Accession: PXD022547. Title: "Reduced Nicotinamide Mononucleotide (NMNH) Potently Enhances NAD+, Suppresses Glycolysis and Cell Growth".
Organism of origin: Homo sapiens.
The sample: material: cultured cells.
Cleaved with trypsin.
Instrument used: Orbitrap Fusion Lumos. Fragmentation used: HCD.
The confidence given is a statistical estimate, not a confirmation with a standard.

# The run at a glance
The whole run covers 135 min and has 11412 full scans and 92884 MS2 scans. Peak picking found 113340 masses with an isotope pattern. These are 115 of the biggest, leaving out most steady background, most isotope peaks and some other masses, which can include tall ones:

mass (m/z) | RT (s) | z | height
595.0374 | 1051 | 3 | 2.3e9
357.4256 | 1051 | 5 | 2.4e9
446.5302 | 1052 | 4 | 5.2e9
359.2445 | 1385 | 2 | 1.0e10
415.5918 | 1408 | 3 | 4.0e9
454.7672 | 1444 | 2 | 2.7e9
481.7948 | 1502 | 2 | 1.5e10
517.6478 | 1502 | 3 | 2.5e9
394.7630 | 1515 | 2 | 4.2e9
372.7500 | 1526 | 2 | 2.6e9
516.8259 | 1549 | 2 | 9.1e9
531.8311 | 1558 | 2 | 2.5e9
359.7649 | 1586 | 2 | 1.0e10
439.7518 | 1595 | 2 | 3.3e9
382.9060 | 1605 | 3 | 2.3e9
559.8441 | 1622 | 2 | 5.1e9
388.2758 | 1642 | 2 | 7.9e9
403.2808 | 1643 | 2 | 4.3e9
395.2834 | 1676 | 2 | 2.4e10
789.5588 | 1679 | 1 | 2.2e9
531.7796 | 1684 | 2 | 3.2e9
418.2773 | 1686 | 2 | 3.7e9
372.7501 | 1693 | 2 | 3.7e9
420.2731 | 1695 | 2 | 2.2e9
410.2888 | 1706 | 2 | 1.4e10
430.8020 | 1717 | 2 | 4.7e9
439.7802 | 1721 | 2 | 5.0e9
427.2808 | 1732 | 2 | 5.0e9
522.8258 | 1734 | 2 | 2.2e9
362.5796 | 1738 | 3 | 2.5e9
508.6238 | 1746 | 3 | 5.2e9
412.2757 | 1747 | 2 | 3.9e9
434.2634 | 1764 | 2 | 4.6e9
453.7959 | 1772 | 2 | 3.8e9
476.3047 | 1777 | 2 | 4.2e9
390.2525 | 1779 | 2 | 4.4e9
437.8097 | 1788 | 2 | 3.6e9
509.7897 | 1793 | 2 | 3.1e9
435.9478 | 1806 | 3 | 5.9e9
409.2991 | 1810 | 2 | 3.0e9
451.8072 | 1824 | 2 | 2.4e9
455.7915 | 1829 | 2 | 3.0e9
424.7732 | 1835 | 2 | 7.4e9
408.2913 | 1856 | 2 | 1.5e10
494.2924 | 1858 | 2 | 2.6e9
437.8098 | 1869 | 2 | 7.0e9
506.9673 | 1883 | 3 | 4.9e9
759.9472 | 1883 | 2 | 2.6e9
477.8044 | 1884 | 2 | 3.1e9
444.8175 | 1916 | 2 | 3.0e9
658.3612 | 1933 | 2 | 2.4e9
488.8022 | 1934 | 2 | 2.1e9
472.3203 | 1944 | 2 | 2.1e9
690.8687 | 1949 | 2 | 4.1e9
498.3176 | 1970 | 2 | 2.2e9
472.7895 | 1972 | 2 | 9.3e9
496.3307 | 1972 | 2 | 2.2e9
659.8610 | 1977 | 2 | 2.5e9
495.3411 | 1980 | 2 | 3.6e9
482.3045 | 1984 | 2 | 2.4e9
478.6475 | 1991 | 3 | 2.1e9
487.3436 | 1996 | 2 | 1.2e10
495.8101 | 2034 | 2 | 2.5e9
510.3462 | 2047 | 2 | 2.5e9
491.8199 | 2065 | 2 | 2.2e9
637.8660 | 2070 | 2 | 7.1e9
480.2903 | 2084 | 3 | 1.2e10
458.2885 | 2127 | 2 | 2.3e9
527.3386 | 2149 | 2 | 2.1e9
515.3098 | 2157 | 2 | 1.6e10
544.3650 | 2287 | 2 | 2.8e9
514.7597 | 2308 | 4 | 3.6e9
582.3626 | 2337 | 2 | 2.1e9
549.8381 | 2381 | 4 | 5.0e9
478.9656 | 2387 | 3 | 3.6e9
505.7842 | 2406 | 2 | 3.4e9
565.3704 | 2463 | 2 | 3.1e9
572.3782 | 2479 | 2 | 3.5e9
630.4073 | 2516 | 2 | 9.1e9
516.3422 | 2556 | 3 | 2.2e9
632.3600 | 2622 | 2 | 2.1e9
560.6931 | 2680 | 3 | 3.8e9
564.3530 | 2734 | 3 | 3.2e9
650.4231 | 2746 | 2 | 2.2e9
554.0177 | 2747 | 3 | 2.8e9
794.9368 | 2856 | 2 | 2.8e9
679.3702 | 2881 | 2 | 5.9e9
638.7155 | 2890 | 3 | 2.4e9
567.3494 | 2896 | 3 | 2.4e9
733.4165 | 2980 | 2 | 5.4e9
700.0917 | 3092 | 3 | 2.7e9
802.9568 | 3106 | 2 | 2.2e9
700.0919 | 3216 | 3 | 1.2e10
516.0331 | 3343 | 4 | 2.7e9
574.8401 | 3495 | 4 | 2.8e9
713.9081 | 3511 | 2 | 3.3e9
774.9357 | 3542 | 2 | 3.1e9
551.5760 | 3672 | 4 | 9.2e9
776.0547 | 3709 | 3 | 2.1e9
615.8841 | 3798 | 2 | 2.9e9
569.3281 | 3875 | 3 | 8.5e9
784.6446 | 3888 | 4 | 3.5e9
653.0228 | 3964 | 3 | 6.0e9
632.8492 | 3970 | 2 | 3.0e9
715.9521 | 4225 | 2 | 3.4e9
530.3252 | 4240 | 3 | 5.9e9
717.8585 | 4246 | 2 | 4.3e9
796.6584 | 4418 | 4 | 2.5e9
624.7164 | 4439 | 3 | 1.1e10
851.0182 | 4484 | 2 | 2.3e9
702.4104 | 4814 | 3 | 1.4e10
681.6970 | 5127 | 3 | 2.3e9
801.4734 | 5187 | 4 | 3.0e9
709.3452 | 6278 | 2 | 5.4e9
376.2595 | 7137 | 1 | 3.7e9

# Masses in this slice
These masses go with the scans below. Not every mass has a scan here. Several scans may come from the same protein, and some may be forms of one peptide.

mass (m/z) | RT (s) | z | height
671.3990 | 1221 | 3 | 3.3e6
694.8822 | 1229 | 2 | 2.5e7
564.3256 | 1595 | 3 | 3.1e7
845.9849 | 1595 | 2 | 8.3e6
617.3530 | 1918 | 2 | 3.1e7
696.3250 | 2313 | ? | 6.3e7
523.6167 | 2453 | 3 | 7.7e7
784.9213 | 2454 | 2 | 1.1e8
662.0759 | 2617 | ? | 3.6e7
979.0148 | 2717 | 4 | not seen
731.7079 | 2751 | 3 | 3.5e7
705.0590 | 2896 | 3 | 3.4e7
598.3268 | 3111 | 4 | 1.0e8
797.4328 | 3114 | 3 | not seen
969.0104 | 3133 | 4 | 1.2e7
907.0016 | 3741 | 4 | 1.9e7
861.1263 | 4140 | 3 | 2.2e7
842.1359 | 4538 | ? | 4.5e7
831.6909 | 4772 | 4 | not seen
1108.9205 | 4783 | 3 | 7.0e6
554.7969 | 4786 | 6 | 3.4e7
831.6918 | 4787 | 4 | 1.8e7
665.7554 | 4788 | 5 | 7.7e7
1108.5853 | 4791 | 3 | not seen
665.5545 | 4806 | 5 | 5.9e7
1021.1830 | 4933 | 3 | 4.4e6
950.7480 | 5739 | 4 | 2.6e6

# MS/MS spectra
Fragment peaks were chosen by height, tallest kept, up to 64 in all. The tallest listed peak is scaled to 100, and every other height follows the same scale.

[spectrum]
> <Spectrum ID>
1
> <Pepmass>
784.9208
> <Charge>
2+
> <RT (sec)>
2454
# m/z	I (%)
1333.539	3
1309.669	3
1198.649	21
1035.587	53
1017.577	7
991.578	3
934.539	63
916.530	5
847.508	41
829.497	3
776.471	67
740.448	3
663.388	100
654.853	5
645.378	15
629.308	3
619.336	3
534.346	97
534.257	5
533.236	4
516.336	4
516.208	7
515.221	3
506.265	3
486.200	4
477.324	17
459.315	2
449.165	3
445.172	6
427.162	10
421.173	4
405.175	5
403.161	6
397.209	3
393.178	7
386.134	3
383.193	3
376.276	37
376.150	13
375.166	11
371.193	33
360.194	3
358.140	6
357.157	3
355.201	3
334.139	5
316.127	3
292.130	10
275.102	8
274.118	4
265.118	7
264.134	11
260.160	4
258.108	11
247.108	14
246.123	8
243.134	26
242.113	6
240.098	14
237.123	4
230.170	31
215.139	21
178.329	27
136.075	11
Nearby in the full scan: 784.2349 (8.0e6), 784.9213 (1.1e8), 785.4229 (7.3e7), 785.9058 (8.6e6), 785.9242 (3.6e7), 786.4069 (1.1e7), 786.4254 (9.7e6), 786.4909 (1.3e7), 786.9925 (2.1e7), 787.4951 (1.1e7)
Best candidate: LEQYTSAIEGTK(+229.16) (prob. 0.99)
From: Caldesmon (CALD1, Q05682)
What each peak is: 376.276 [y1]; 477.324 [y2]; 534.346 [y3]; 663.388 [y4]; 776.471 [y5]; 847.508 [y6]; 934.539 [y7]; 1035.587 [y8]; 1198.649 [y9]; 243.134 [b2]; 371.193 [b3]; 534.257 [b4]; 459.315 [y2-H2O]; 516.336 [y3-H2O]; 645.378 [y4-H2O]; 829.497 [y6-H2O]; 916.530 [y7-H2O]; 1017.577 [y8-H2O]; 654.853 [y10-H2O²⁺]; 215.139 [a2]; 237.123 [internal-YT-CO]; 240.098 [internal-EQ-H2O]; 247.108 [internal-YT-H2O]; 258.108 [internal-EQ]; 264.134 [internal-QY-CO]; 265.118 [internal-YT]; 292.130 [internal-QY]; 375.166 [internal-QYT-H2O]; 393.178 [internal-QYT]; 403.161 [internal-EQY-H2O]; 421.173 [internal-EQY]; 136.075 [imm Y]; 230.170 [tag ion]

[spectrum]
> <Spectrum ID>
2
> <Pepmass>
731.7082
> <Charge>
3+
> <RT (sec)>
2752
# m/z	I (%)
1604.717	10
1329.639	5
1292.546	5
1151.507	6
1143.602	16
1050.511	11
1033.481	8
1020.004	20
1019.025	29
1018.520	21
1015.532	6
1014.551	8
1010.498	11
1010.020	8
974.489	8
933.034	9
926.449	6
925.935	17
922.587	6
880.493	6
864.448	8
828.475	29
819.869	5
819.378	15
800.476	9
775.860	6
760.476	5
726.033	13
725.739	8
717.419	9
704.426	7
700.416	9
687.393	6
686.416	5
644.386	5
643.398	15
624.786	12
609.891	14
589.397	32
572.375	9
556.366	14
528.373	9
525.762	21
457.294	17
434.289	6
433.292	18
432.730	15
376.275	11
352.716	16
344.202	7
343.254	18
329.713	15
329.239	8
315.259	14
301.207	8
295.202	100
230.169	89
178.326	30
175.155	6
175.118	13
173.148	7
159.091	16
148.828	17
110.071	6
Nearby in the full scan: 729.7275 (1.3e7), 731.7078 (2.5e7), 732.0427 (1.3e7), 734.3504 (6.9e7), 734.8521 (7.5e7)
Best candidate: (+229.16)-INVSGQWEGEC(+57.02)N(+0.98)GK(+229.16)R (prob. 0.99)
From: Adapter molecule crk (CRK, P46108)
What each peak is: 175.118 [y1]; 589.397 [y3]; 295.202 [y3²⁺]; 704.426 [y4]; 352.716 [y4²⁺]; 864.448 [y5]; 432.730 [y5²⁺]; 1050.511 [y7]; 525.762 [y7²⁺]; 775.860 [y11²⁺]; 819.378 [y12²⁺]; 925.935 [y14²⁺]; 343.254 [b1]; 457.294 [b2]; 556.366 [b3]; 643.398 [b4]; 700.416 [b5]; 828.475 [b6]; 1014.551 [b7]; 1143.602 [b8]; 1329.639 [b10]; 1604.717 [b12]; 572.375 [y3-NH3]; 686.416 [y4-H2O]; 687.393 [y4-NH3]; 344.202 [y4-NH3²⁺]; 1033.481 [y7-NH3]; 315.259 [a1]; 528.373 [a3]; 800.476 [a6]; 726.033 [p-NH3³⁺]; 159.091 [imm W]; 230.169 [tag ion]

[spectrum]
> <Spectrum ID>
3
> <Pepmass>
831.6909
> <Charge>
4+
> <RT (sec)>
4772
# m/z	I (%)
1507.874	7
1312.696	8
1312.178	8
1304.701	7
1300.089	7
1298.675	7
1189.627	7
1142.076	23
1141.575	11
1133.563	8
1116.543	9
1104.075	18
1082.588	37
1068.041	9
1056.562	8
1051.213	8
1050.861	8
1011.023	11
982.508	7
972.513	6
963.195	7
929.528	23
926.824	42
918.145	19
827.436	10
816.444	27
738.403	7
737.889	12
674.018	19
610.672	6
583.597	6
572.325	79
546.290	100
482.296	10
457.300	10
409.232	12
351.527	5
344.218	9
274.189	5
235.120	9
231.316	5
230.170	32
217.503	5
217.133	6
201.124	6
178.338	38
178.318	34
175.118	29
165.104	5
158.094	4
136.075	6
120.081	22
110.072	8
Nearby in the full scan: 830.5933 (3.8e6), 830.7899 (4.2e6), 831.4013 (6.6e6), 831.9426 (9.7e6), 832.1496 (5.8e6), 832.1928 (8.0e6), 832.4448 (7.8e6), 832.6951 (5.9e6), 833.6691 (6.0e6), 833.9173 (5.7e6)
Best candidate: (+229.16)-NLDPFLLFDEFK(+229.16)GGRPGGFPDHPHR (prob. 0.99)
From: Pirin (PIR, O00625)
What each peak is: 175.118 [y1]; 409.232 [y3]; 546.290 [y4]; 1116.543 [y10]; 674.018 [y16³⁺]; 1068.041 [y17²⁺]; 1141.575 [y18²⁺]; 918.145 [y22³⁺]; 344.218 [b1]; 457.300 [b2]; 572.325 [b3]; 816.444 [b5]; 929.528 [b6]; 1304.701 [b9]; 926.824 [b21³⁺]; 972.513 [b22³⁺]; 158.094 [y1-NH3]; 827.436 [p-NH3⁴⁺]; 235.120 [internal-HP]; 110.072 [imm H]; 120.081 [imm F]; 230.170 [tag ion]; 1142.076 [y18²⁺+i]

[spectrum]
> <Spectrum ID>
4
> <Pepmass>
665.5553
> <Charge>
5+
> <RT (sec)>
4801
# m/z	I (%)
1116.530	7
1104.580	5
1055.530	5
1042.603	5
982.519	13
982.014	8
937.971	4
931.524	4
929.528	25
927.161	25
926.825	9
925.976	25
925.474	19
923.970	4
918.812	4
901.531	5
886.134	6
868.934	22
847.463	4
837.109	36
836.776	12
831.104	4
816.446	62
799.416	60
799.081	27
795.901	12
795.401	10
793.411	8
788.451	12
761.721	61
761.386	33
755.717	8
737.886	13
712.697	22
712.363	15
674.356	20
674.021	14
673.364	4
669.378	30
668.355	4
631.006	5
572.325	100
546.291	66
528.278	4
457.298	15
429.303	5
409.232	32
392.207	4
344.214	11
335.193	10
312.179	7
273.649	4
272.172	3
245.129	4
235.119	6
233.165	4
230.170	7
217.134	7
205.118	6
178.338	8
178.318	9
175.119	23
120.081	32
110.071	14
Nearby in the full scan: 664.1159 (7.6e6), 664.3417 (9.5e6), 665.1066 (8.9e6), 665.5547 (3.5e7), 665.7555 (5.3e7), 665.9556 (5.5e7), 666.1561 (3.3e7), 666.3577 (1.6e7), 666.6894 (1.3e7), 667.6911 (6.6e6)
Same neutral mass as scan 3, in a different charge state and at about the same time. The peaks in common include that scan's b5, b6, b21³⁺, y1, y3, y4, y10 and y16³⁺.
Best candidate: (+229.16)-NLDPFLLFDEFK(+229.16)GGRPGGFPDHPHR (prob. 0.99)
From: Pirin (PIR, O00625)
What each peak is: 175.119 [y1]; 312.179 [y2]; 409.232 [y3]; 205.118 [y3²⁺]; 546.291 [y4]; 273.649 [y4²⁺]; 1116.530 [y10]; 631.006 [y15³⁺]; 674.021 [y16³⁺]; 712.363 [y17³⁺]; 761.386 [y18³⁺]; 799.081 [y19³⁺]; 836.776 [y20³⁺]; 344.214 [b1]; 457.298 [b2]; 572.325 [b3]; 669.378 [b4]; 816.446 [b5]; 929.528 [b6]; 926.825 [b21³⁺]; 392.207 [y3-NH3]; 528.278 [y4-H2O]; 799.416 [b5-NH3]; 429.303 [a2]; 788.451 [a5]; 901.531 [a6]; 217.134 [internal-PF-CO]; 235.119 [internal-HP]; 245.129 [internal-PF]; 110.071 [imm H]; 120.081 [imm F]; 230.170 [tag ion]; 674.356 [y16³⁺+i]; 712.697 [y17³⁺+i]; 761.721 [y18³⁺+i]; 927.161 [b21³⁺+i]

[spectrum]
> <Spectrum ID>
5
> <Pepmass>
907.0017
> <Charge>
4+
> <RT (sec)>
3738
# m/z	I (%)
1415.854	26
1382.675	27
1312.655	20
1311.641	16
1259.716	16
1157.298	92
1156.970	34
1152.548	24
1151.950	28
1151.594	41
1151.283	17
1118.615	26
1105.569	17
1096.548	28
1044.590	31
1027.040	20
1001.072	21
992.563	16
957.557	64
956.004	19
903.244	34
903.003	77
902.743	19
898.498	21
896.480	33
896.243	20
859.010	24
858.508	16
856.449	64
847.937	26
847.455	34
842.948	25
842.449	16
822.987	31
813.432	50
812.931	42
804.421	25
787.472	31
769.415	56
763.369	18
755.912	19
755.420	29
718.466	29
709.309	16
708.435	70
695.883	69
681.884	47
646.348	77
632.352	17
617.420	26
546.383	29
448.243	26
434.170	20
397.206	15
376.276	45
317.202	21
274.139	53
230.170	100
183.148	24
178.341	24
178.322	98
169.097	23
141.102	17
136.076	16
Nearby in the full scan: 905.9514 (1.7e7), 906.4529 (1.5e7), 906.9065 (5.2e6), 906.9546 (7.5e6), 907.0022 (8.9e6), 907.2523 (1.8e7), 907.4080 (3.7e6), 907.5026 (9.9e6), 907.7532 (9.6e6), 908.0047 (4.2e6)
Best candidate: (+229.16)-SMWEK(+229.16)GNVFSSPTAAGTPNK(+229.16)ETAGLK(+229.16) (prob. 0.99)
From: Caldesmon (CALD1, Q05682)
What each peak is: 376.276 [y1]; 546.383 [y3]; 617.420 [y4]; 718.466 [y5]; 1415.854 [y9]; 708.435 [y9²⁺]; 787.472 [y11²⁺]; 822.987 [y12²⁺]; 858.508 [y13²⁺]; 957.557 [y15²⁺]; 1001.072 [y16²⁺]; 1044.590 [y17²⁺]; 317.202 [b1]; 448.243 [b2]; 763.369 [b4]; 646.348 [b7²⁺]; 695.883 [b8²⁺]; 769.415 [b9²⁺]; 812.931 [b10²⁺]; 856.449 [b11²⁺]; 1105.569 [b17²⁺]; 992.563 [y16-NH3²⁺]; 804.421 [b10-NH3²⁺]; 847.937 [b11-NH3²⁺]; 902.743 [p-NH3⁴⁺]; 230.170 [tag ion]; 813.432 [b10²⁺+i]; 859.010 [y13²⁺+i]

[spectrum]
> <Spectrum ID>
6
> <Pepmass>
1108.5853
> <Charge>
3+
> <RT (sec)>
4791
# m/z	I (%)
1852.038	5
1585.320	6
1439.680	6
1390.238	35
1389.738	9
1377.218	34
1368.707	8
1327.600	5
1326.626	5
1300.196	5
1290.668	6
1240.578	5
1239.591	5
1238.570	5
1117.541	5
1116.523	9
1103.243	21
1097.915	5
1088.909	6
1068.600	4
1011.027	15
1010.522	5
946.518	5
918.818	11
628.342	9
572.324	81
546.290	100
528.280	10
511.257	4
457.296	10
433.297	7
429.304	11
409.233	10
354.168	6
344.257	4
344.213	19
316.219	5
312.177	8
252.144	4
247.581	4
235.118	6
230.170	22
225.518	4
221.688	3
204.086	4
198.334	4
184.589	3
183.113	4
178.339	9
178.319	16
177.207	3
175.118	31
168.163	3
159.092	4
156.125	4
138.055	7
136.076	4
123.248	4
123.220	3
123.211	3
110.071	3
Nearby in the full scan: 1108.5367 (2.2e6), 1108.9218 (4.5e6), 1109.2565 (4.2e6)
Same neutral mass as scan 3, in a different charge state and at about the same time. Shared peaks include scan 3's b1, b2, b3, y1, y3, y4 and y10.
Best candidate: (+229.16)-NLDPFLLFDEFK(+229.16)GGRPGGFPDHPHR (prob. 0.90)
From: Pirin (PIR, O00625)
What each peak is: 175.118 [y1]; 312.177 [y2]; 409.233 [y3]; 546.290 [y4]; 1116.523 [y10]; 1010.522 [y16²⁺]; 344.213 [b1]; 457.296 [b2]; 572.324 [b3]; 1389.738 [b21²⁺]; 528.280 [y4-H2O]; 316.219 [a1]; 429.304 [a2]; 235.118 [internal-HP]; 110.071 [imm H]; 230.170 [tag ion]

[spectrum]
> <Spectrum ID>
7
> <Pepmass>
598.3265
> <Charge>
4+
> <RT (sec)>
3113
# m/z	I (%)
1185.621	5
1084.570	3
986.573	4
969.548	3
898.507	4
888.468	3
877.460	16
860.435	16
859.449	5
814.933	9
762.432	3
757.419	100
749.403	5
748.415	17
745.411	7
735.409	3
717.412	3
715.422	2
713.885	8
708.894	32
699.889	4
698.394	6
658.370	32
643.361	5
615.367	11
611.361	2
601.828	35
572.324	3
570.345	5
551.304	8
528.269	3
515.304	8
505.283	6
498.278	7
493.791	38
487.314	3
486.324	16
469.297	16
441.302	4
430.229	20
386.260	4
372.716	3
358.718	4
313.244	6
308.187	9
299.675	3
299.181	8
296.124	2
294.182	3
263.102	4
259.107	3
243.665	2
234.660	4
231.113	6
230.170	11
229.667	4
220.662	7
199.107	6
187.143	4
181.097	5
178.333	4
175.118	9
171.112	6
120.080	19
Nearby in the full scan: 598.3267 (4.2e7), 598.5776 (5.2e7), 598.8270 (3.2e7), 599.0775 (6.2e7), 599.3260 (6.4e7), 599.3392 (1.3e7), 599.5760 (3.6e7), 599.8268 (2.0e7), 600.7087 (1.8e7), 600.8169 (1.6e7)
Best candidate: QK(+229.16)EFDPTITDASLSLPSRR (prob. 0.99)
From: Caldesmon (CALD1, Q05682)
What each peak is: 175.118 [y1]; 515.304 [y4]; 715.422 [y6]; 986.573 [y9]; 493.791 [y9²⁺]; 551.304 [y10²⁺]; 601.828 [y11²⁺]; 658.370 [y12²⁺]; 708.894 [y13²⁺]; 757.419 [y14²⁺]; 505.283 [y14³⁺]; 814.933 [y15²⁺]; 888.468 [y16²⁺]; 486.324 [b2]; 243.665 [b2²⁺]; 615.367 [b3]; 308.187 [b3²⁺]; 762.432 [b4]; 877.460 [b5]; 498.278 [y4-NH3]; 611.361 [y5-NH3]; 698.394 [y6-NH3]; 898.507 [y8-NH3]; 969.548 [y9-NH3]; 1084.570 [y10-NH3]; 1185.621 [y11-NH3]; 699.889 [y13-H2O²⁺]; 748.415 [y14-H2O²⁺]; 469.297 [b2-NH3]; 234.660 [b2-H2O²⁺]; 299.181 [b3-H2O²⁺]; 299.675 [b3-NH3²⁺]; 745.411 [b4-NH3]; 372.716 [b4-H2O²⁺]; 859.449 [b5-H2O]; 860.435 [b5-NH3]; 430.229 [b5-H2O²⁺]; 171.112 [internal-PT-CO]; 181.097 [internal-PT-H2O]; 199.107 [internal-PT]; 263.102 [internal-FD]; 528.269 [internal-PTITD]; 749.403 [internal-K(+229.16)EFD]; 120.080 [imm F]; 230.170 [tag ion]

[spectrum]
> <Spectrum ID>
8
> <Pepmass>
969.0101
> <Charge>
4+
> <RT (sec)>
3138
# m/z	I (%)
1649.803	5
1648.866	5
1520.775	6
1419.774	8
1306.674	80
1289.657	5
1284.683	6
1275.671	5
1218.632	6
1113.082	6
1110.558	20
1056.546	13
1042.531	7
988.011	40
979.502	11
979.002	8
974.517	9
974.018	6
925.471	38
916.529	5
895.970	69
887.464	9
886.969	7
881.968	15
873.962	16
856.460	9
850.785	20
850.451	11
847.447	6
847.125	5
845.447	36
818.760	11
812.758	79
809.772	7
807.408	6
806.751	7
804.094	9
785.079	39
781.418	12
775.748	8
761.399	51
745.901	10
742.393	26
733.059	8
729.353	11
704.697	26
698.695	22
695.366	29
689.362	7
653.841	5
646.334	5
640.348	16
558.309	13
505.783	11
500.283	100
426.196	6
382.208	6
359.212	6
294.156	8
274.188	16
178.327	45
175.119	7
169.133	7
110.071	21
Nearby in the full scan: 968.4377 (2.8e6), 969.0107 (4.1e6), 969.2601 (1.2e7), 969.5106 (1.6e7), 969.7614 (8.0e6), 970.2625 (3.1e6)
Best candidate: (+229.16)-EGAAPGAARPTAPNAQTPSHLGATLPVGQPVGGDPEVR (prob. 0.99)
From: SHC-transforming protein 1 (SHC1, P29353)
What each peak is: 175.119 [y1]; 274.188 [y2]; 500.283 [y4]; 729.353 [y7]; 925.471 [y9]; 1110.558 [y11]; 1306.674 [y13]; 653.841 [y13²⁺]; 1648.866 [y17]; 847.447 [y35⁴⁺]; 359.212 [b1]; 558.309 [b4]; 505.783 [b9²⁺]; 640.348 [b12²⁺]; 745.901 [b14²⁺]; 781.418 [b15²⁺]; 845.447 [b16²⁺]; 895.970 [b17²⁺]; 988.011 [b19²⁺]; 1056.546 [b20²⁺]; 704.697 [b20³⁺]; 1113.082 [b21²⁺]; 742.393 [b21³⁺]; 761.399 [b22³⁺]; 785.079 [b23³⁺]; 818.760 [b24³⁺]; 856.460 [b25³⁺]; 1289.657 [y13-NH3]; 886.969 [b17-H2O²⁺]; 887.464 [b17-NH3²⁺]; 979.002 [b19-H2O²⁺]; 979.502 [b19-NH3²⁺]; 1218.632 [b24-H2O²⁺]; 1275.671 [b25-NH3²⁺]; 382.208 [internal-PVGQ]; 426.196 [internal-PVGGD]; 110.071 [imm H]

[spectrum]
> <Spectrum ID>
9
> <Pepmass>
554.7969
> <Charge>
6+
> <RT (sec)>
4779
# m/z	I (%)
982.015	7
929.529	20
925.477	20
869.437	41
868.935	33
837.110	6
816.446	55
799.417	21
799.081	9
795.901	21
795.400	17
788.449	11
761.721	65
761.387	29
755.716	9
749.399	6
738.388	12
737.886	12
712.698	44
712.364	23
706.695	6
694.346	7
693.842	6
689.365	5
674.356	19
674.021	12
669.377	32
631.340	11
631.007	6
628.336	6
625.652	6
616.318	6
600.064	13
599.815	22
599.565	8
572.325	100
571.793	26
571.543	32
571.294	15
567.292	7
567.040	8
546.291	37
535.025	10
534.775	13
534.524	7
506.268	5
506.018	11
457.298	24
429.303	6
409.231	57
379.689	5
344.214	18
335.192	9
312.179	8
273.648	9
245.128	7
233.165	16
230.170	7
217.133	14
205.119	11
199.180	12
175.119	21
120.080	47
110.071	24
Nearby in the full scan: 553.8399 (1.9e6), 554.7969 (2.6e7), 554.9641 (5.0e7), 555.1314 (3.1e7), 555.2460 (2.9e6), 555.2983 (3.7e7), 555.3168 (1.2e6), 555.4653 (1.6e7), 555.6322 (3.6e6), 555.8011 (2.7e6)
The same neutral mass as scan 4, in a different charge state and at about the same time. The peaks in common include scan 4's y3²⁺, y4, y4²⁺, y15³⁺, y16³⁺, y17³⁺, y18³⁺ and y19³⁺.
Best candidate: (+229.16)-NLDPFLLFDEFK(+229.16)GGRPGGFPDHPHR (prob. 0.99)
From: Pirin (PIR, O00625)
What each peak is: 175.119 [y1]; 312.179 [y2]; 409.231 [y3]; 205.119 [y3²⁺]; 546.291 [y4]; 273.648 [y4²⁺]; 379.689 [y6²⁺]; 693.842 [y13²⁺]; 631.007 [y15³⁺]; 674.021 [y16³⁺]; 712.364 [y17³⁺]; 761.387 [y18³⁺]; 799.081 [y19³⁺]; 344.214 [b1]; 457.298 [b2]; 572.325 [b3]; 669.377 [b4]; 816.446 [b5]; 929.529 [b6]; 799.417 [b5-NH3]; 429.303 [a2]; 788.449 [a5]; 217.133 [internal-PF-CO]; 245.128 [internal-PF]; 749.399 [internal-DEFK(+229.16)]; 110.071 [imm H]; 120.080 [imm F]; 230.170 [tag ion]; 631.340 [y15³⁺+i]; 674.356 [y16³⁺+i]; 694.346 [y13²⁺+i]; 712.698 [y17³⁺+i]; 761.721 [y18³⁺+i]

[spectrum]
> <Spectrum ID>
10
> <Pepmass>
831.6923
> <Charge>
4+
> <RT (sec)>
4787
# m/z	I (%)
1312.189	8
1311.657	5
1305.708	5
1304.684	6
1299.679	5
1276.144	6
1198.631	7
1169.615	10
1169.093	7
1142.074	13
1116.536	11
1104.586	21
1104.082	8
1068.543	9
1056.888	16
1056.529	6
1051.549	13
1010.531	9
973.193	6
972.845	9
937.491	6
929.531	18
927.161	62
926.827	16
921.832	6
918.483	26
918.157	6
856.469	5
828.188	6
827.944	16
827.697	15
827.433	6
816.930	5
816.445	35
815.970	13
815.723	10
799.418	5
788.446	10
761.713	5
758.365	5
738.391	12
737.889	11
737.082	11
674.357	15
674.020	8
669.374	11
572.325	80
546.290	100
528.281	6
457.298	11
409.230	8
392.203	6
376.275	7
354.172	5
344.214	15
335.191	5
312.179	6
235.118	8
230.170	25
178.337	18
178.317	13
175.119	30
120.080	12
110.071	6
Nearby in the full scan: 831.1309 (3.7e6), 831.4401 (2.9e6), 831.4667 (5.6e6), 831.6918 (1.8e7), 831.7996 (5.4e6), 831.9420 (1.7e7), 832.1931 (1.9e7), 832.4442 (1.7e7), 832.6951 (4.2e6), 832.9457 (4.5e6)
Same neutral mass as scan 4, in a different charge state and at about the same time. Recurring here: scan 4's b6, b21³⁺, y1, y2, y3, y4, y10 and y16³⁺.
Best candidate: (+229.16)-NLDPFLLFDEFK(+229.16)GGRPGGFPDHPHR (prob. 0.99)
From: Pirin (PIR, O00625)
What each peak is: 175.119 [y1]; 312.179 [y2]; 409.230 [y3]; 546.290 [y4]; 758.365 [y6]; 1116.536 [y10]; 1010.531 [y16²⁺]; 674.020 [y16³⁺]; 918.157 [y22³⁺]; 344.214 [b1]; 457.298 [b2]; 572.325 [b3]; 669.374 [b4]; 816.445 [b5]; 929.531 [b6]; 926.827 [b21³⁺]; 392.203 [y3-NH3]; 528.281 [y4-H2O]; 1311.657 [y12-H2O]; 937.491 [y15-NH3²⁺]; 799.418 [b5-NH3]; 788.446 [a5]; 827.433 [p-NH3⁴⁺]; 235.118 [internal-HP]; 110.071 [imm H]; 120.080 [imm F]; 230.170 [tag ion]; 674.357 [y16³⁺+i]

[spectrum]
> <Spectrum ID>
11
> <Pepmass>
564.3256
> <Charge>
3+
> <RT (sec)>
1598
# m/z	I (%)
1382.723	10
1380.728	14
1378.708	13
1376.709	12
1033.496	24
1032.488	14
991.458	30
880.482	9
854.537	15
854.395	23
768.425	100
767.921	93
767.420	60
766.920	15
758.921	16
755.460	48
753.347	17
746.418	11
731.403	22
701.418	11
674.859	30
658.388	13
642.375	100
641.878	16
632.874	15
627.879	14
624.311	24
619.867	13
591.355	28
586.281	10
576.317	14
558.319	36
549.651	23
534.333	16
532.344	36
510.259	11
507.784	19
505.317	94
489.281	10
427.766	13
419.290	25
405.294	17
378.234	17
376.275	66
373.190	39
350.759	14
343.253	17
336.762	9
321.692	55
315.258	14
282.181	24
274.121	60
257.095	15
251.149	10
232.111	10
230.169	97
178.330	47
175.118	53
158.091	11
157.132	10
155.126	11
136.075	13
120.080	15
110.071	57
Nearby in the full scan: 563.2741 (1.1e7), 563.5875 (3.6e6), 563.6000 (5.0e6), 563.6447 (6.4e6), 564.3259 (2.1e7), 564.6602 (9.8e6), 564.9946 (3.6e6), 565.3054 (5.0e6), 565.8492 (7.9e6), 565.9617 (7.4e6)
Best candidate: (+229.16)-LK(+229.16)HTENTFSR (prob. 0.99)
From: Caldesmon (CALD1, Q05682)
What each peak is: 175.118 [y1]; 510.259 [y4]; 624.311 [y5]; 753.347 [y6]; 854.395 [y7]; 991.458 [y8]; 674.859 [y9²⁺]; 343.253 [b1]; 350.759 [b2²⁺]; 419.290 [b3²⁺]; 534.333 [b5²⁺]; 591.355 [b6²⁺]; 641.878 [b7²⁺]; 758.921 [b9²⁺]; 158.091 [y1-NH3]; 632.874 [b7-H2O²⁺]; 315.258 [a1]; 558.319 [p-H2O³⁺]; 110.071 [imm H]; 120.080 [imm F]; 230.169 [tag ion]

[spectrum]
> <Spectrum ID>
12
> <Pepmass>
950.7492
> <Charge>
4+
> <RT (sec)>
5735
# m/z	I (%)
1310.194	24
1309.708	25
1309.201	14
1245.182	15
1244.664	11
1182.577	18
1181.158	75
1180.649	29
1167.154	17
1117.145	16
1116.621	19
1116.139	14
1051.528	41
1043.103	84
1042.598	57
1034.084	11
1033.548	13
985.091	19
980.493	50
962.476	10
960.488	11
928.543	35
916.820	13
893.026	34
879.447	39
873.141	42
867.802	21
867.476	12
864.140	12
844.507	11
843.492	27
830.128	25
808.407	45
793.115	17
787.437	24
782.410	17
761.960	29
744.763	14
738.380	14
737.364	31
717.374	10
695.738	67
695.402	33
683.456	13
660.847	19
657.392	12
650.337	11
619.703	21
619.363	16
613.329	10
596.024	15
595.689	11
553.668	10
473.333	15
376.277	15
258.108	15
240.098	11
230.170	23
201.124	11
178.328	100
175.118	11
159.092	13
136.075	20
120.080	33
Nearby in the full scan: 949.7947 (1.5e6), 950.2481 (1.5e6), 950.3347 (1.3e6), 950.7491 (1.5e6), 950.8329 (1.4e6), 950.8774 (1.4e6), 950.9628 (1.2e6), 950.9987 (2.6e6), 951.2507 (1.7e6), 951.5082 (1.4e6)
Best candidate: no reliable match

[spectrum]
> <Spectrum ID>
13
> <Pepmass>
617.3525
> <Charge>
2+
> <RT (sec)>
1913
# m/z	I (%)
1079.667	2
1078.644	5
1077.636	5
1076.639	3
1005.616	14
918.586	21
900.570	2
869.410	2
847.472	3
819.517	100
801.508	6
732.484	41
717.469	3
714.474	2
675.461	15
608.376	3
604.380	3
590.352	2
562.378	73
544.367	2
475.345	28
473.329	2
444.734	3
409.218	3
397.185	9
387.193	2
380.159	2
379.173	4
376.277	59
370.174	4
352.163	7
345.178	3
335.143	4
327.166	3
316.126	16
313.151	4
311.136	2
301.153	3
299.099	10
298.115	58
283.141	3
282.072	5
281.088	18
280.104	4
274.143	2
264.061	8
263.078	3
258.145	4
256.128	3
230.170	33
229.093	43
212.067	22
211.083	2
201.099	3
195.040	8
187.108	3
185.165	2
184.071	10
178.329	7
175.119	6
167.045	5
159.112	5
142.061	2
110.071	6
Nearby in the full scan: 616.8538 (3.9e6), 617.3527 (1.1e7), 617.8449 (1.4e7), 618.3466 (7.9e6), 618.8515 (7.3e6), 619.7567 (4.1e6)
Best candidate: NNSVSGLSVK(+229.16) (prob. 0.99)
From: Probable ATP-dependent RNA helicase DDX20 (DDX20, Q9UHI6)
What each peak is: 376.277 [y1]; 475.345 [y2]; 562.378 [y3]; 675.461 [y4]; 732.484 [y5]; 819.517 [y6]; 918.586 [y7]; 1005.616 [y8]; 229.093 [b2]; 316.126 [b3]; 544.367 [y3-H2O]; 714.474 [y5-H2O]; 801.508 [y6-H2O]; 900.570 [y7-H2O]; 211.083 [b2-H2O]; 212.067 [b2-NH3]; 298.115 [b3-H2O]; 299.099 [b3-NH3]; 397.185 [b4-H2O]; 201.099 [a2]; 159.112 [internal-SV-CO]; 187.108 [internal-SV]; 258.145 [internal-SGL]; 283.141 [internal-NSV-H2O]; 301.153 [internal-NSV]; 345.178 [internal-SGLS]; 230.170 [tag ion]

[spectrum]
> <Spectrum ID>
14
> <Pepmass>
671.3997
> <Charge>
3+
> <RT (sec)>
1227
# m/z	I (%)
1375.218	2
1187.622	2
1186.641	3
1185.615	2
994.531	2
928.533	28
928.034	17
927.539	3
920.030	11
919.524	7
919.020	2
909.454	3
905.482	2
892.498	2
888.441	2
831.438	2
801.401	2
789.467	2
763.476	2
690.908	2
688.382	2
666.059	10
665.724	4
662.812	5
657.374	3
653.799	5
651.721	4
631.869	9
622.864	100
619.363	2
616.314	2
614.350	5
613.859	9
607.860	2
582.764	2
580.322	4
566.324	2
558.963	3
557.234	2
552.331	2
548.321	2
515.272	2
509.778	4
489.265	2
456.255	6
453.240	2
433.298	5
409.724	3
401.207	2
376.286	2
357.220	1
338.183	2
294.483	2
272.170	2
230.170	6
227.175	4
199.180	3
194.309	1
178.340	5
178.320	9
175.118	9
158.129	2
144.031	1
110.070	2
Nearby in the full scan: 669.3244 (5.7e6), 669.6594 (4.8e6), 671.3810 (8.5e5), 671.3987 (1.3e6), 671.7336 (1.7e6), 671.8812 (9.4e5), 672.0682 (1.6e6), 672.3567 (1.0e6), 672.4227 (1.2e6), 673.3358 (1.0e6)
Best candidate: RRK(+229.16)PC(+57.02)SRPLSSILGR (prob. 0.35)
From: SHC-transforming protein 1 (SHC1, P29353), if the peptide is right
What each peak is: 175.118 [y1]; 928.533 [y14²⁺]; 619.363 [y14³⁺]; 927.539 [b5]; 690.908 [b9²⁺]; 919.524 [b14²⁺]; 614.350 [y6-H2O]; 920.030 [y14-NH3²⁺]; 665.724 [p-NH3³⁺]

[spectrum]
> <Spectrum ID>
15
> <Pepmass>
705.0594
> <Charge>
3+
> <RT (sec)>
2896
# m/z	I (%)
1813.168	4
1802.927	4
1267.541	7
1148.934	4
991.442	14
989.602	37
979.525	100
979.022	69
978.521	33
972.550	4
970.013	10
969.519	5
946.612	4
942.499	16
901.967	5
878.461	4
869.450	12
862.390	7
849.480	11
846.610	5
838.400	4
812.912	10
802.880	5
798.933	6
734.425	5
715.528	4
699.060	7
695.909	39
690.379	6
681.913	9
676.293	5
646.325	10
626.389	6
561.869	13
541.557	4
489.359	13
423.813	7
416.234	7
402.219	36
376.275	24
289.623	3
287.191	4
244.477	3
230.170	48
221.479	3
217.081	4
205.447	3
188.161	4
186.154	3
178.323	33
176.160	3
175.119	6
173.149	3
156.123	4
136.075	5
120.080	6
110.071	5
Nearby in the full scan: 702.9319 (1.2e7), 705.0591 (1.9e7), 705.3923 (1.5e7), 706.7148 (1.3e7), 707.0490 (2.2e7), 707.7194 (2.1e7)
Best candidate: (+229.16)-GETESEEFEK(+229.16)LK(+229.16) (prob. 0.99)
From: Caldesmon (CALD1, Q05682)
What each peak is: 376.275 [y1]; 489.359 [y2]; 846.610 [y3]; 423.813 [y3²⁺]; 561.869 [y5²⁺]; 626.389 [y6²⁺]; 734.425 [y8²⁺]; 849.480 [y10²⁺]; 287.191 [b1]; 416.234 [b2]; 646.325 [b4]; 862.390 [b6]; 991.442 [b7]; 1267.541 [b9]; 812.912 [b10²⁺]; 869.450 [b11²⁺]; 699.060 [p-H2O³⁺]; 120.080 [imm F]; 230.170 [tag ion]

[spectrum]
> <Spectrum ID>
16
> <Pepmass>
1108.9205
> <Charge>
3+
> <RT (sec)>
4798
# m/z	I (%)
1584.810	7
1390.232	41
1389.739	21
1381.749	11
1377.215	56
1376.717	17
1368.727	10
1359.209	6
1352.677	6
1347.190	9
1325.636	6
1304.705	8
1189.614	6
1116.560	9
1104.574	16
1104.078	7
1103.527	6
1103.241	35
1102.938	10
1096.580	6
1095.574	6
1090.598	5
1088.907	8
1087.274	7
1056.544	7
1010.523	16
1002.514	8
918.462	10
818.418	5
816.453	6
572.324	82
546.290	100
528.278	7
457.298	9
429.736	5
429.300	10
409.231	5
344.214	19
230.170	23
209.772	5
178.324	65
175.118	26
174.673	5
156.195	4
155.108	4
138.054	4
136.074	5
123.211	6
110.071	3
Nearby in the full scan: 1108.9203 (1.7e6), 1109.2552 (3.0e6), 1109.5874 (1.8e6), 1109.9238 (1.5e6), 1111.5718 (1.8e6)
Best candidate: (+229.16)-NLDPFLLFDEFK(+229.16)GGRPGGFPDHPHR picked at isotope +1 (prob. 0.90)
From: Pirin (PIR, O00625)
What each peak is: 175.118 [y1]; 409.231 [y3]; 546.290 [y4]; 1010.523 [y16²⁺]; 1376.717 [y22²⁺]; 344.214 [b1]; 457.298 [b2]; 572.324 [b3]; 816.453 [b5]; 1304.705 [b9]; 1389.739 [b21²⁺]; 528.278 [y4-H2O]; 1189.614 [y19-NH3²⁺]; 429.300 [a2]; 110.071 [imm H]; 230.170 [tag ion]; 1377.215 [y22²⁺+i]; 1390.232 [b21²⁺+i]

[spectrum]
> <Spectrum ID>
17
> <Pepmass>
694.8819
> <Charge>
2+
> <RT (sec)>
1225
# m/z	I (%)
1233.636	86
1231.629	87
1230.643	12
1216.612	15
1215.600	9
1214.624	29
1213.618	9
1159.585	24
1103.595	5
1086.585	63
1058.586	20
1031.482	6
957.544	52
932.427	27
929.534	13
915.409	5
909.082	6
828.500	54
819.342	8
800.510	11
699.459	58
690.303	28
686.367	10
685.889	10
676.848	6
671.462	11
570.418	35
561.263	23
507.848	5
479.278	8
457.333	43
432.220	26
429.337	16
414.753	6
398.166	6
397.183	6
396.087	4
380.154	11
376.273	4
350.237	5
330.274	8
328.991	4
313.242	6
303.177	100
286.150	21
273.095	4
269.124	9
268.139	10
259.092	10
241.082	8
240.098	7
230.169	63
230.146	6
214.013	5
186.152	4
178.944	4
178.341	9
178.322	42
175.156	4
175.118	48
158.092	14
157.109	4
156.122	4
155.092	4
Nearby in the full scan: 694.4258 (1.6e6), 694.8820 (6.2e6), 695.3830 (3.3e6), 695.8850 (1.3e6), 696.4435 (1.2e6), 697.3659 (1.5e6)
Best candidate: K(+229.16)VLEEEEQR (prob. 0.60) / (+229.16)-KVLEEEEQR (prob. 0.35)
These differ only in where the modification sits.
From: Caldesmon (CALD1, Q05682)
What each peak is, taking the likeliest candidate: 175.118 [y1]; 303.177 [y2]; 432.220 [y3]; 561.263 [y4]; 690.303 [y5]; 819.342 [y6]; 932.427 [y7]; 457.333 [b2]; 570.418 [b3]; 699.459 [b4]; 350.237 [b4²⁺]; 828.500 [b5]; 414.753 [b5²⁺]; 957.544 [b6]; 479.278 [b6²⁺]; 1086.585 [b7]; 157.109 [y1-H2O]; 158.092 [y1-NH3]; 286.150 [y2-NH3]; 915.409 [y7-NH3]; 330.274 [a1]; 429.337 [a2]; 671.462 [a4]; 800.510 [a5]; 1058.586 [a7]; 686.367 [p-NH3²⁺]; 241.082 [internal-EE-H2O]; 259.092 [internal-EE]; 230.169 [tag ion]

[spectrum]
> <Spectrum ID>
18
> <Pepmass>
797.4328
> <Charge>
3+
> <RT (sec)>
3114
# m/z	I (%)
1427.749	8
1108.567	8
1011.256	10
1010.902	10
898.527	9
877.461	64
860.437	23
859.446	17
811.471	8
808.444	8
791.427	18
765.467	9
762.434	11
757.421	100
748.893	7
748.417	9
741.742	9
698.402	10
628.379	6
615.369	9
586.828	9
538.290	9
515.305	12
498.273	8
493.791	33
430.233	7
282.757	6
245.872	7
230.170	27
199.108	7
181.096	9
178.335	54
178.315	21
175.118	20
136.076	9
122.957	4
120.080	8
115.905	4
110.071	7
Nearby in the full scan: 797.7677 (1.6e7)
Same neutral mass as scan 7, at another charge and at about the same time. The peaks in common include that scan's b3, b4, b5, y1, y4, y9²⁺ and y14²⁺.
Best candidate: QK(+229.16)EFDPTITDASLSLPSRR (prob. 0.90)
From: Caldesmon (CALD1, Q05682)
What each peak is: 175.118 [y1]; 515.305 [y4]; 493.791 [y9²⁺]; 757.421 [y14²⁺]; 615.369 [b3]; 762.434 [b4]; 877.461 [b5]; 538.290 [b7²⁺]; 498.273 [y4-NH3]; 698.402 [y6-NH3]; 811.471 [y7-NH3]; 748.417 [y14-H2O²⁺]; 859.446 [b5-H2O]; 860.437 [b5-NH3]; 430.233 [b5-H2O²⁺]; 791.427 [p-H2O³⁺]; 181.096 [internal-PT-H2O]; 199.108 [internal-PT]; 120.080 [imm F]; 230.170 [tag ion]

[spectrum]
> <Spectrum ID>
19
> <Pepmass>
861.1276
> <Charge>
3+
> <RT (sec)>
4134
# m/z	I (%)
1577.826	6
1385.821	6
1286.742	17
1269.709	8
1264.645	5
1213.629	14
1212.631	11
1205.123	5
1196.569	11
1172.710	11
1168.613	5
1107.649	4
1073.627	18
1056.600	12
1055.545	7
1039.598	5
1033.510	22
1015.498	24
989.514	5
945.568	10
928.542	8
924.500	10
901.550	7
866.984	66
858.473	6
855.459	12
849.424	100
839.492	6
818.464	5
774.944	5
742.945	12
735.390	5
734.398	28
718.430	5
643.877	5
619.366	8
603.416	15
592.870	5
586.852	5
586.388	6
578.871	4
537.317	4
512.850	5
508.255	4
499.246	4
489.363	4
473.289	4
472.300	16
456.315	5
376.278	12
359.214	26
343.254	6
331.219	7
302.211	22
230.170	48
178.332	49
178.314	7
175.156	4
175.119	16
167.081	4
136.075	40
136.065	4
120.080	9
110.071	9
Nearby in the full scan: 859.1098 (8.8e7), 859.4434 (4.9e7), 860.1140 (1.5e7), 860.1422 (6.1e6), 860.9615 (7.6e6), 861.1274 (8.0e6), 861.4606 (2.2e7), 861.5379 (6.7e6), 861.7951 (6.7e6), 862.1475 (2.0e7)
Best candidate: (+229.16)-ELFDDPSYVNVQNLDK(+229.16)AR (prob. 0.99)
From: SHC-transforming protein 1 (SHC1, P29353)
What each peak is: 175.119 [y1]; 603.416 [y3]; 302.211 [y3²⁺]; 945.568 [y6]; 473.289 [y6²⁺]; 1073.627 [y7]; 537.317 [y7²⁺]; 1172.710 [y8]; 586.852 [y8²⁺]; 1286.742 [y9]; 643.877 [y9²⁺]; 1385.821 [y10]; 774.944 [y11²⁺]; 818.464 [y12²⁺]; 866.984 [y13²⁺]; 924.500 [y14²⁺]; 1055.545 [y16²⁺]; 359.214 [b1]; 472.300 [b2]; 619.366 [b3]; 734.398 [b4]; 849.424 [b5]; 1033.510 [b7]; 1196.569 [b8]; 1168.613 [b16²⁺]; 586.388 [y3-NH3]; 928.542 [y6-NH3]; 1056.600 [y7-NH3]; 1269.709 [y9-NH3]; 858.473 [y13-NH3²⁺]; 1015.498 [b7-H2O]; 331.219 [a1]; 855.459 [p-NH3³⁺]; 120.080 [imm F]; 136.075 [imm Y]; 230.170 [tag ion]

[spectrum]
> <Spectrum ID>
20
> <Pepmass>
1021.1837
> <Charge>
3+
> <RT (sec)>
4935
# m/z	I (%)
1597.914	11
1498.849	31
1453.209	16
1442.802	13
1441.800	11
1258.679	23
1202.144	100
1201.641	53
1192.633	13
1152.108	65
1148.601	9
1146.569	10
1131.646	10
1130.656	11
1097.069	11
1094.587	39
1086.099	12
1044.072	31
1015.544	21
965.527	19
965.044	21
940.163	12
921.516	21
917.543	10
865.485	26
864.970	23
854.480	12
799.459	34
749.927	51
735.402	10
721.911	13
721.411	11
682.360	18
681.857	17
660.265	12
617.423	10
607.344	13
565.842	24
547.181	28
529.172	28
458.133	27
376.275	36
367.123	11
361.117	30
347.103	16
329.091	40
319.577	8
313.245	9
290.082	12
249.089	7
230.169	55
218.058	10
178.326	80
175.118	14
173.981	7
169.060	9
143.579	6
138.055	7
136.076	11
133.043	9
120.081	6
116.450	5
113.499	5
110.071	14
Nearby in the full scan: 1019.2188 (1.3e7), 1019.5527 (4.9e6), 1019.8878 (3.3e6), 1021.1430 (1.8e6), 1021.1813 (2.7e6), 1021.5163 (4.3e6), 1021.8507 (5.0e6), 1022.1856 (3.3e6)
Best candidate: EGC(+57.02)EAIVDTGTSLMVGPVDEVRELQK(+229.16) (prob. 0.99)
From: Cathepsin D (CTSD, P07339)
What each peak is: 376.275 [y1]; 617.423 [y3]; 1130.656 [y7]; 565.842 [y7²⁺]; 1441.800 [y10]; 721.411 [y10²⁺]; 1498.849 [y11]; 749.927 [y11²⁺]; 1597.914 [y12]; 799.459 [y12²⁺]; 864.970 [y13²⁺]; 921.516 [y14²⁺]; 965.044 [y15²⁺]; 1015.544 [y16²⁺]; 1044.072 [y17²⁺]; 1094.587 [y18²⁺]; 1152.108 [y19²⁺]; 1201.641 [y20²⁺]; 347.103 [b3]; 547.181 [b5]; 660.265 [b6]; 1086.099 [y18-NH3²⁺]; 1192.633 [y20-H2O²⁺]; 169.060 [b2-H2O]; 329.091 [b3-H2O]; 458.133 [b4-H2O]; 529.172 [b5-H2O]; 218.058 [internal-GC(+57.02)]; 290.082 [internal-C(+57.02)E]; 361.117 [internal-C(+57.02)EA]; 133.043 [imm C(cam)]; 230.169 [tag ion]; 721.911 [y10²⁺+i]; 1202.144 [y20²⁺+i]; 1442.802 [y10+i]

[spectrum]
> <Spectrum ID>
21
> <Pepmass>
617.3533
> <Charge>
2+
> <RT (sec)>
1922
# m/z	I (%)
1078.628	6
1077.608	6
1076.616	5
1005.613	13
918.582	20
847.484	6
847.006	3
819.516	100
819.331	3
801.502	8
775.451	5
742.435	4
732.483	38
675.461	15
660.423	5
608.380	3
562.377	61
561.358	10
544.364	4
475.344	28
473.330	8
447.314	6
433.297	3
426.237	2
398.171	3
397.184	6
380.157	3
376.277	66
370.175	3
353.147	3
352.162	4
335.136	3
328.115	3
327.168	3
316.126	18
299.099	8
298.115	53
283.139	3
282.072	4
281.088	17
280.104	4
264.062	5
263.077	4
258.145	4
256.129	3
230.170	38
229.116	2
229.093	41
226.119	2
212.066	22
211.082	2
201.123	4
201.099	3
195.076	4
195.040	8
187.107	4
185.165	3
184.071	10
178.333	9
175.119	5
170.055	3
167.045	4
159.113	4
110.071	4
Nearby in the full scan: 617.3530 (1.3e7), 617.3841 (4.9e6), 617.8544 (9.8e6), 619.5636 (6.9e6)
The same precursor as scan 13 and at about the same time. Recurring here: scan 13's y1, y2, y3, y4, y5, y6, y7 and y8.
Best candidate: NNSVSGLSVK(+229.16) (prob. 0.99)
From: Probable ATP-dependent RNA helicase DDX20 (DDX20, Q9UHI6)
What each peak is: 376.277 [y1]; 475.344 [y2]; 562.377 [y3]; 675.461 [y4]; 732.483 [y5]; 819.516 [y6]; 918.582 [y7]; 1005.613 [y8]; 229.093 [b2]; 316.126 [b3]; 544.364 [y3-H2O]; 801.502 [y6-H2O]; 211.082 [b2-H2O]; 212.066 [b2-NH3]; 298.115 [b3-H2O]; 299.099 [b3-NH3]; 397.184 [b4-H2O]; 398.171 [b4-NH3]; 201.099 [a2]; 159.113 [internal-SV-CO]; 187.107 [internal-SV]; 201.123 [internal-LS]; 258.145 [internal-SGL]; 230.170 [tag ion]

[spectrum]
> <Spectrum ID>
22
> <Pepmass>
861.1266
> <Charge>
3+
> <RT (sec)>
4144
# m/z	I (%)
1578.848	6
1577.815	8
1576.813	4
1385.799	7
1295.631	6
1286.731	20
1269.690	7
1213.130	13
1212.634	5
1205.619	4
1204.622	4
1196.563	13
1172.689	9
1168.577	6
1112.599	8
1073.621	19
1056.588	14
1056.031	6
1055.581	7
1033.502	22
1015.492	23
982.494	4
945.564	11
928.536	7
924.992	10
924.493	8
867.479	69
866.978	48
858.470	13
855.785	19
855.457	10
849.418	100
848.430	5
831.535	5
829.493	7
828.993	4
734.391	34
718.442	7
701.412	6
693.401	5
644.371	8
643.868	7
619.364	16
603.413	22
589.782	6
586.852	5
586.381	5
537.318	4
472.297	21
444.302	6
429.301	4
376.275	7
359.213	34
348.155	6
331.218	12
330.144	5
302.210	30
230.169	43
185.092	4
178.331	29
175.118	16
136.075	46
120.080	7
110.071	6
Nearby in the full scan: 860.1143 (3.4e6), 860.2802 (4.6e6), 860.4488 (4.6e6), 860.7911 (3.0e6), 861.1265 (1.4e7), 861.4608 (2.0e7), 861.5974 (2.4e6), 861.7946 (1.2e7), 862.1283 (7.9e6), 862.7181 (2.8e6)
The same precursor as scan 19 and at about the same time. The peaks in common include scan 19's y7²⁺, y8, y8²⁺, y9, y9²⁺, y10, y13²⁺ and y14²⁺.
Best candidate: (+229.16)-ELFDDPSYVNVQNLDK(+229.16)AR (prob. 0.99)
From: SHC-transforming protein 1 (SHC1, P29353)
What each peak is: 175.118 [y1]; 603.413 [y3]; 302.210 [y3²⁺]; 718.442 [y4]; 831.535 [y5]; 945.564 [y6]; 1073.621 [y7]; 537.318 [y7²⁺]; 1172.689 [y8]; 586.852 [y8²⁺]; 1286.731 [y9]; 643.868 [y9²⁺]; 1385.799 [y10]; 693.401 [y10²⁺]; 866.978 [y13²⁺]; 924.493 [y14²⁺]; 359.213 [b1]; 472.297 [b2]; 619.364 [b3]; 734.391 [b4]; 849.418 [b5]; 1033.502 [b7]; 1196.563 [b8]; 1295.631 [b9]; 586.381 [y3-NH3]; 701.412 [y4-NH3]; 928.536 [y6-NH3]; 1056.588 [y7-NH3]; 858.470 [y13-NH3²⁺]; 1015.492 [b7-H2O]; 331.218 [a1]; 444.302 [a2]; 1168.577 [a8]; 855.457 [p-NH3³⁺]; 185.092 [internal-PS]; 330.144 [internal-PSY-H2O]; 348.155 [internal-PSY]; 429.301 [internal-K(+229.16)A]; 120.080 [imm F]; 136.075 [imm Y]; 230.169 [tag ion]; 644.371 [y9²⁺+i]; 855.785 [p-NH3³⁺+i]; 867.479 [y13²⁺+i]; 924.992 [y14²⁺+i]

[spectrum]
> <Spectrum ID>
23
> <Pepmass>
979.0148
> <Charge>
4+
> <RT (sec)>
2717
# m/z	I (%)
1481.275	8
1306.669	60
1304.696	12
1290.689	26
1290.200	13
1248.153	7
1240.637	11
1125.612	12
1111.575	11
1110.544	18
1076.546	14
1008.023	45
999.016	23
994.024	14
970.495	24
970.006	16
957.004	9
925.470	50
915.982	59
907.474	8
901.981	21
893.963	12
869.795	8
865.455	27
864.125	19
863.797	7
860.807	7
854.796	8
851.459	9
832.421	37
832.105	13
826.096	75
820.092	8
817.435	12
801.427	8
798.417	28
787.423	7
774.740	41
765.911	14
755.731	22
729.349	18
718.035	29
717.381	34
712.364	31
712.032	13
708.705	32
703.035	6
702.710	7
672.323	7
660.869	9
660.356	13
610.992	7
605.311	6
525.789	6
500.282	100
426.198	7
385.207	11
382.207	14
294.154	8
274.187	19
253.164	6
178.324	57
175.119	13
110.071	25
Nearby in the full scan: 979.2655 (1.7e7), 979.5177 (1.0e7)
Against scan 8, this peptide measures about 40.02 Da heavier. Shared peaks include that scan's y1, y2, y4, y7, y9, y11 and y13. Moved by the same mass, divided by the ion's charge: scan 8's b9²⁺ to 525.789 (b11²⁺ here), b12²⁺ to 660.356 (b14²⁺ here), b14²⁺ to 765.911 (b16²⁺ here), b15²⁺ to 801.427 (b17²⁺ here), b16²⁺ to 865.455 (b18²⁺ here).
Best candidate: LREGAAPGAARPTAPNAQTPSHLGATLPVGQPVGGDPEVR (prob. 0.98)
From: SHC-transforming protein 1 (SHC1, P29353)
What each peak is: 175.119 [y1]; 274.187 [y2]; 500.282 [y4]; 672.323 [y6]; 729.349 [y7]; 925.470 [y9]; 1110.544 [y11]; 605.311 [y12²⁺]; 1306.669 [y13]; 525.789 [b11²⁺]; 660.356 [b14²⁺]; 765.911 [b16²⁺]; 801.427 [b17²⁺]; 865.455 [b18²⁺]; 915.982 [b19²⁺]; 610.992 [b19³⁺]; 1008.023 [b21²⁺]; 1076.546 [b22²⁺]; 718.035 [b22³⁺]; 755.731 [b23³⁺]; 774.740 [b24³⁺]; 798.417 [b25³⁺]; 832.105 [b26³⁺]; 869.795 [b27³⁺]; 787.423 [y16-H2O²⁺]; 1240.637 [y25-NH3²⁺]; 253.164 [b2-NH3]; 382.207 [b3-NH3]; 999.016 [b21-H2O²⁺]; 426.198 [internal-PVGGD]; 110.071 [imm H]

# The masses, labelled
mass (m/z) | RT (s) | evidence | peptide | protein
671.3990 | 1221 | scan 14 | RRK(+229.16)PC(+57.02)SRPLSSILGR (only a guess) | SHC1, if the peptide is right
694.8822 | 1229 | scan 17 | K(+229.16)VLEEEEQR (site uncertain) | CALD1
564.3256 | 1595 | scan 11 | (+229.16)-LK(+229.16)HTENTFSR | CALD1
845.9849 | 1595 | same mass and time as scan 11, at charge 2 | (+229.16)-LK(+229.16)HTENTFSR | CALD1
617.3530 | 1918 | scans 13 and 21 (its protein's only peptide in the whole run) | NNSVSGLSVK(+229.16) | DDX20 (rests on one peptide)
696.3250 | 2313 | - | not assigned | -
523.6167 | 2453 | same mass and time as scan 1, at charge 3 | LEQYTSAIEGTK(+229.16) | CALD1
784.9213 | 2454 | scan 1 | LEQYTSAIEGTK(+229.16) | CALD1
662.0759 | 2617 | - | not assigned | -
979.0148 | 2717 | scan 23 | LREGAAPGAARPTAPNAQTPSHLGATLPVGQPVGGDPEVR | SHC1
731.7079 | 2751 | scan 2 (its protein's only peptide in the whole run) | (+229.16)-INVSGQWEGEC(+57.02)N(+0.98)GK(+229.16)R | CRK (rests on one peptide)
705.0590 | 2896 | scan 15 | (+229.16)-GETESEEFEK(+229.16)LK(+229.16) | CALD1
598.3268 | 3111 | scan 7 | QK(+229.16)EFDPTITDASLSLPSRR | CALD1
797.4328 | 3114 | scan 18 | QK(+229.16)EFDPTITDASLSLPSRR | CALD1
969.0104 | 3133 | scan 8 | (+229.16)-EGAAPGAARPTAPNAQTPSHLGATLPVGQPVGGDPEVR | SHC1
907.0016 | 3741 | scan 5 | (+229.16)-SMWEK(+229.16)GNVFSSPTAAGTPNK(+229.16)ETAGLK(+229.16) | CALD1
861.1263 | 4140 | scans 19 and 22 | (+229.16)-ELFDDPSYVNVQNLDK(+229.16)AR | SHC1
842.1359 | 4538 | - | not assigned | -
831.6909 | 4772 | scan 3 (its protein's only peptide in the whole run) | (+229.16)-NLDPFLLFDEFK(+229.16)GGRPGGFPDHPHR | PIR (rests on one peptide)
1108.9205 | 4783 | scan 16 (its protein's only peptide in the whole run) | (+229.16)-NLDPFLLFDEFK(+229.16)GGRPGGFPDHPHR picked at isotope +1 | PIR (rests on one peptide)
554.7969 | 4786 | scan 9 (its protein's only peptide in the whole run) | (+229.16)-NLDPFLLFDEFK(+229.16)GGRPGGFPDHPHR | PIR (rests on one peptide)
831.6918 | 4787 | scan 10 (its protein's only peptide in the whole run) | (+229.16)-NLDPFLLFDEFK(+229.16)GGRPGGFPDHPHR | PIR (rests on one peptide)
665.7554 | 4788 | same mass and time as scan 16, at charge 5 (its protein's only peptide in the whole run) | (+229.16)-NLDPFLLFDEFK(+229.16)GGRPGGFPDHPHR picked at isotope +1 | PIR (rests on one peptide)
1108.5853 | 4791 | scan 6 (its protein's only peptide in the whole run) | (+229.16)-NLDPFLLFDEFK(+229.16)GGRPGGFPDHPHR | PIR (rests on one peptide)
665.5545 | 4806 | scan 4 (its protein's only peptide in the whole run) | (+229.16)-NLDPFLLFDEFK(+229.16)GGRPGGFPDHPHR | PIR (rests on one peptide)
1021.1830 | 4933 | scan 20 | EGC(+57.02)EAIVDTGTSLMVGPVDEVRELQK(+229.16) | CTSD
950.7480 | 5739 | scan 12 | not assigned | -

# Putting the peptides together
- Scans 1, 5, 7, 11, 15, 17 and 18: 6 peptides of Caldesmon (CALD1, Q05682). These scans cover residues 118-136, 503-512, 544-555, 577-585, 679-690 and 714-739 of its 793 residues.
- Scans 8, 19, 22 and 23: 3 peptides of SHC-transforming protein 1 (SHC1, P29353). These scans cover residues 368-407 and 420-437 of its 583 residues. Scan 14 may belong here too.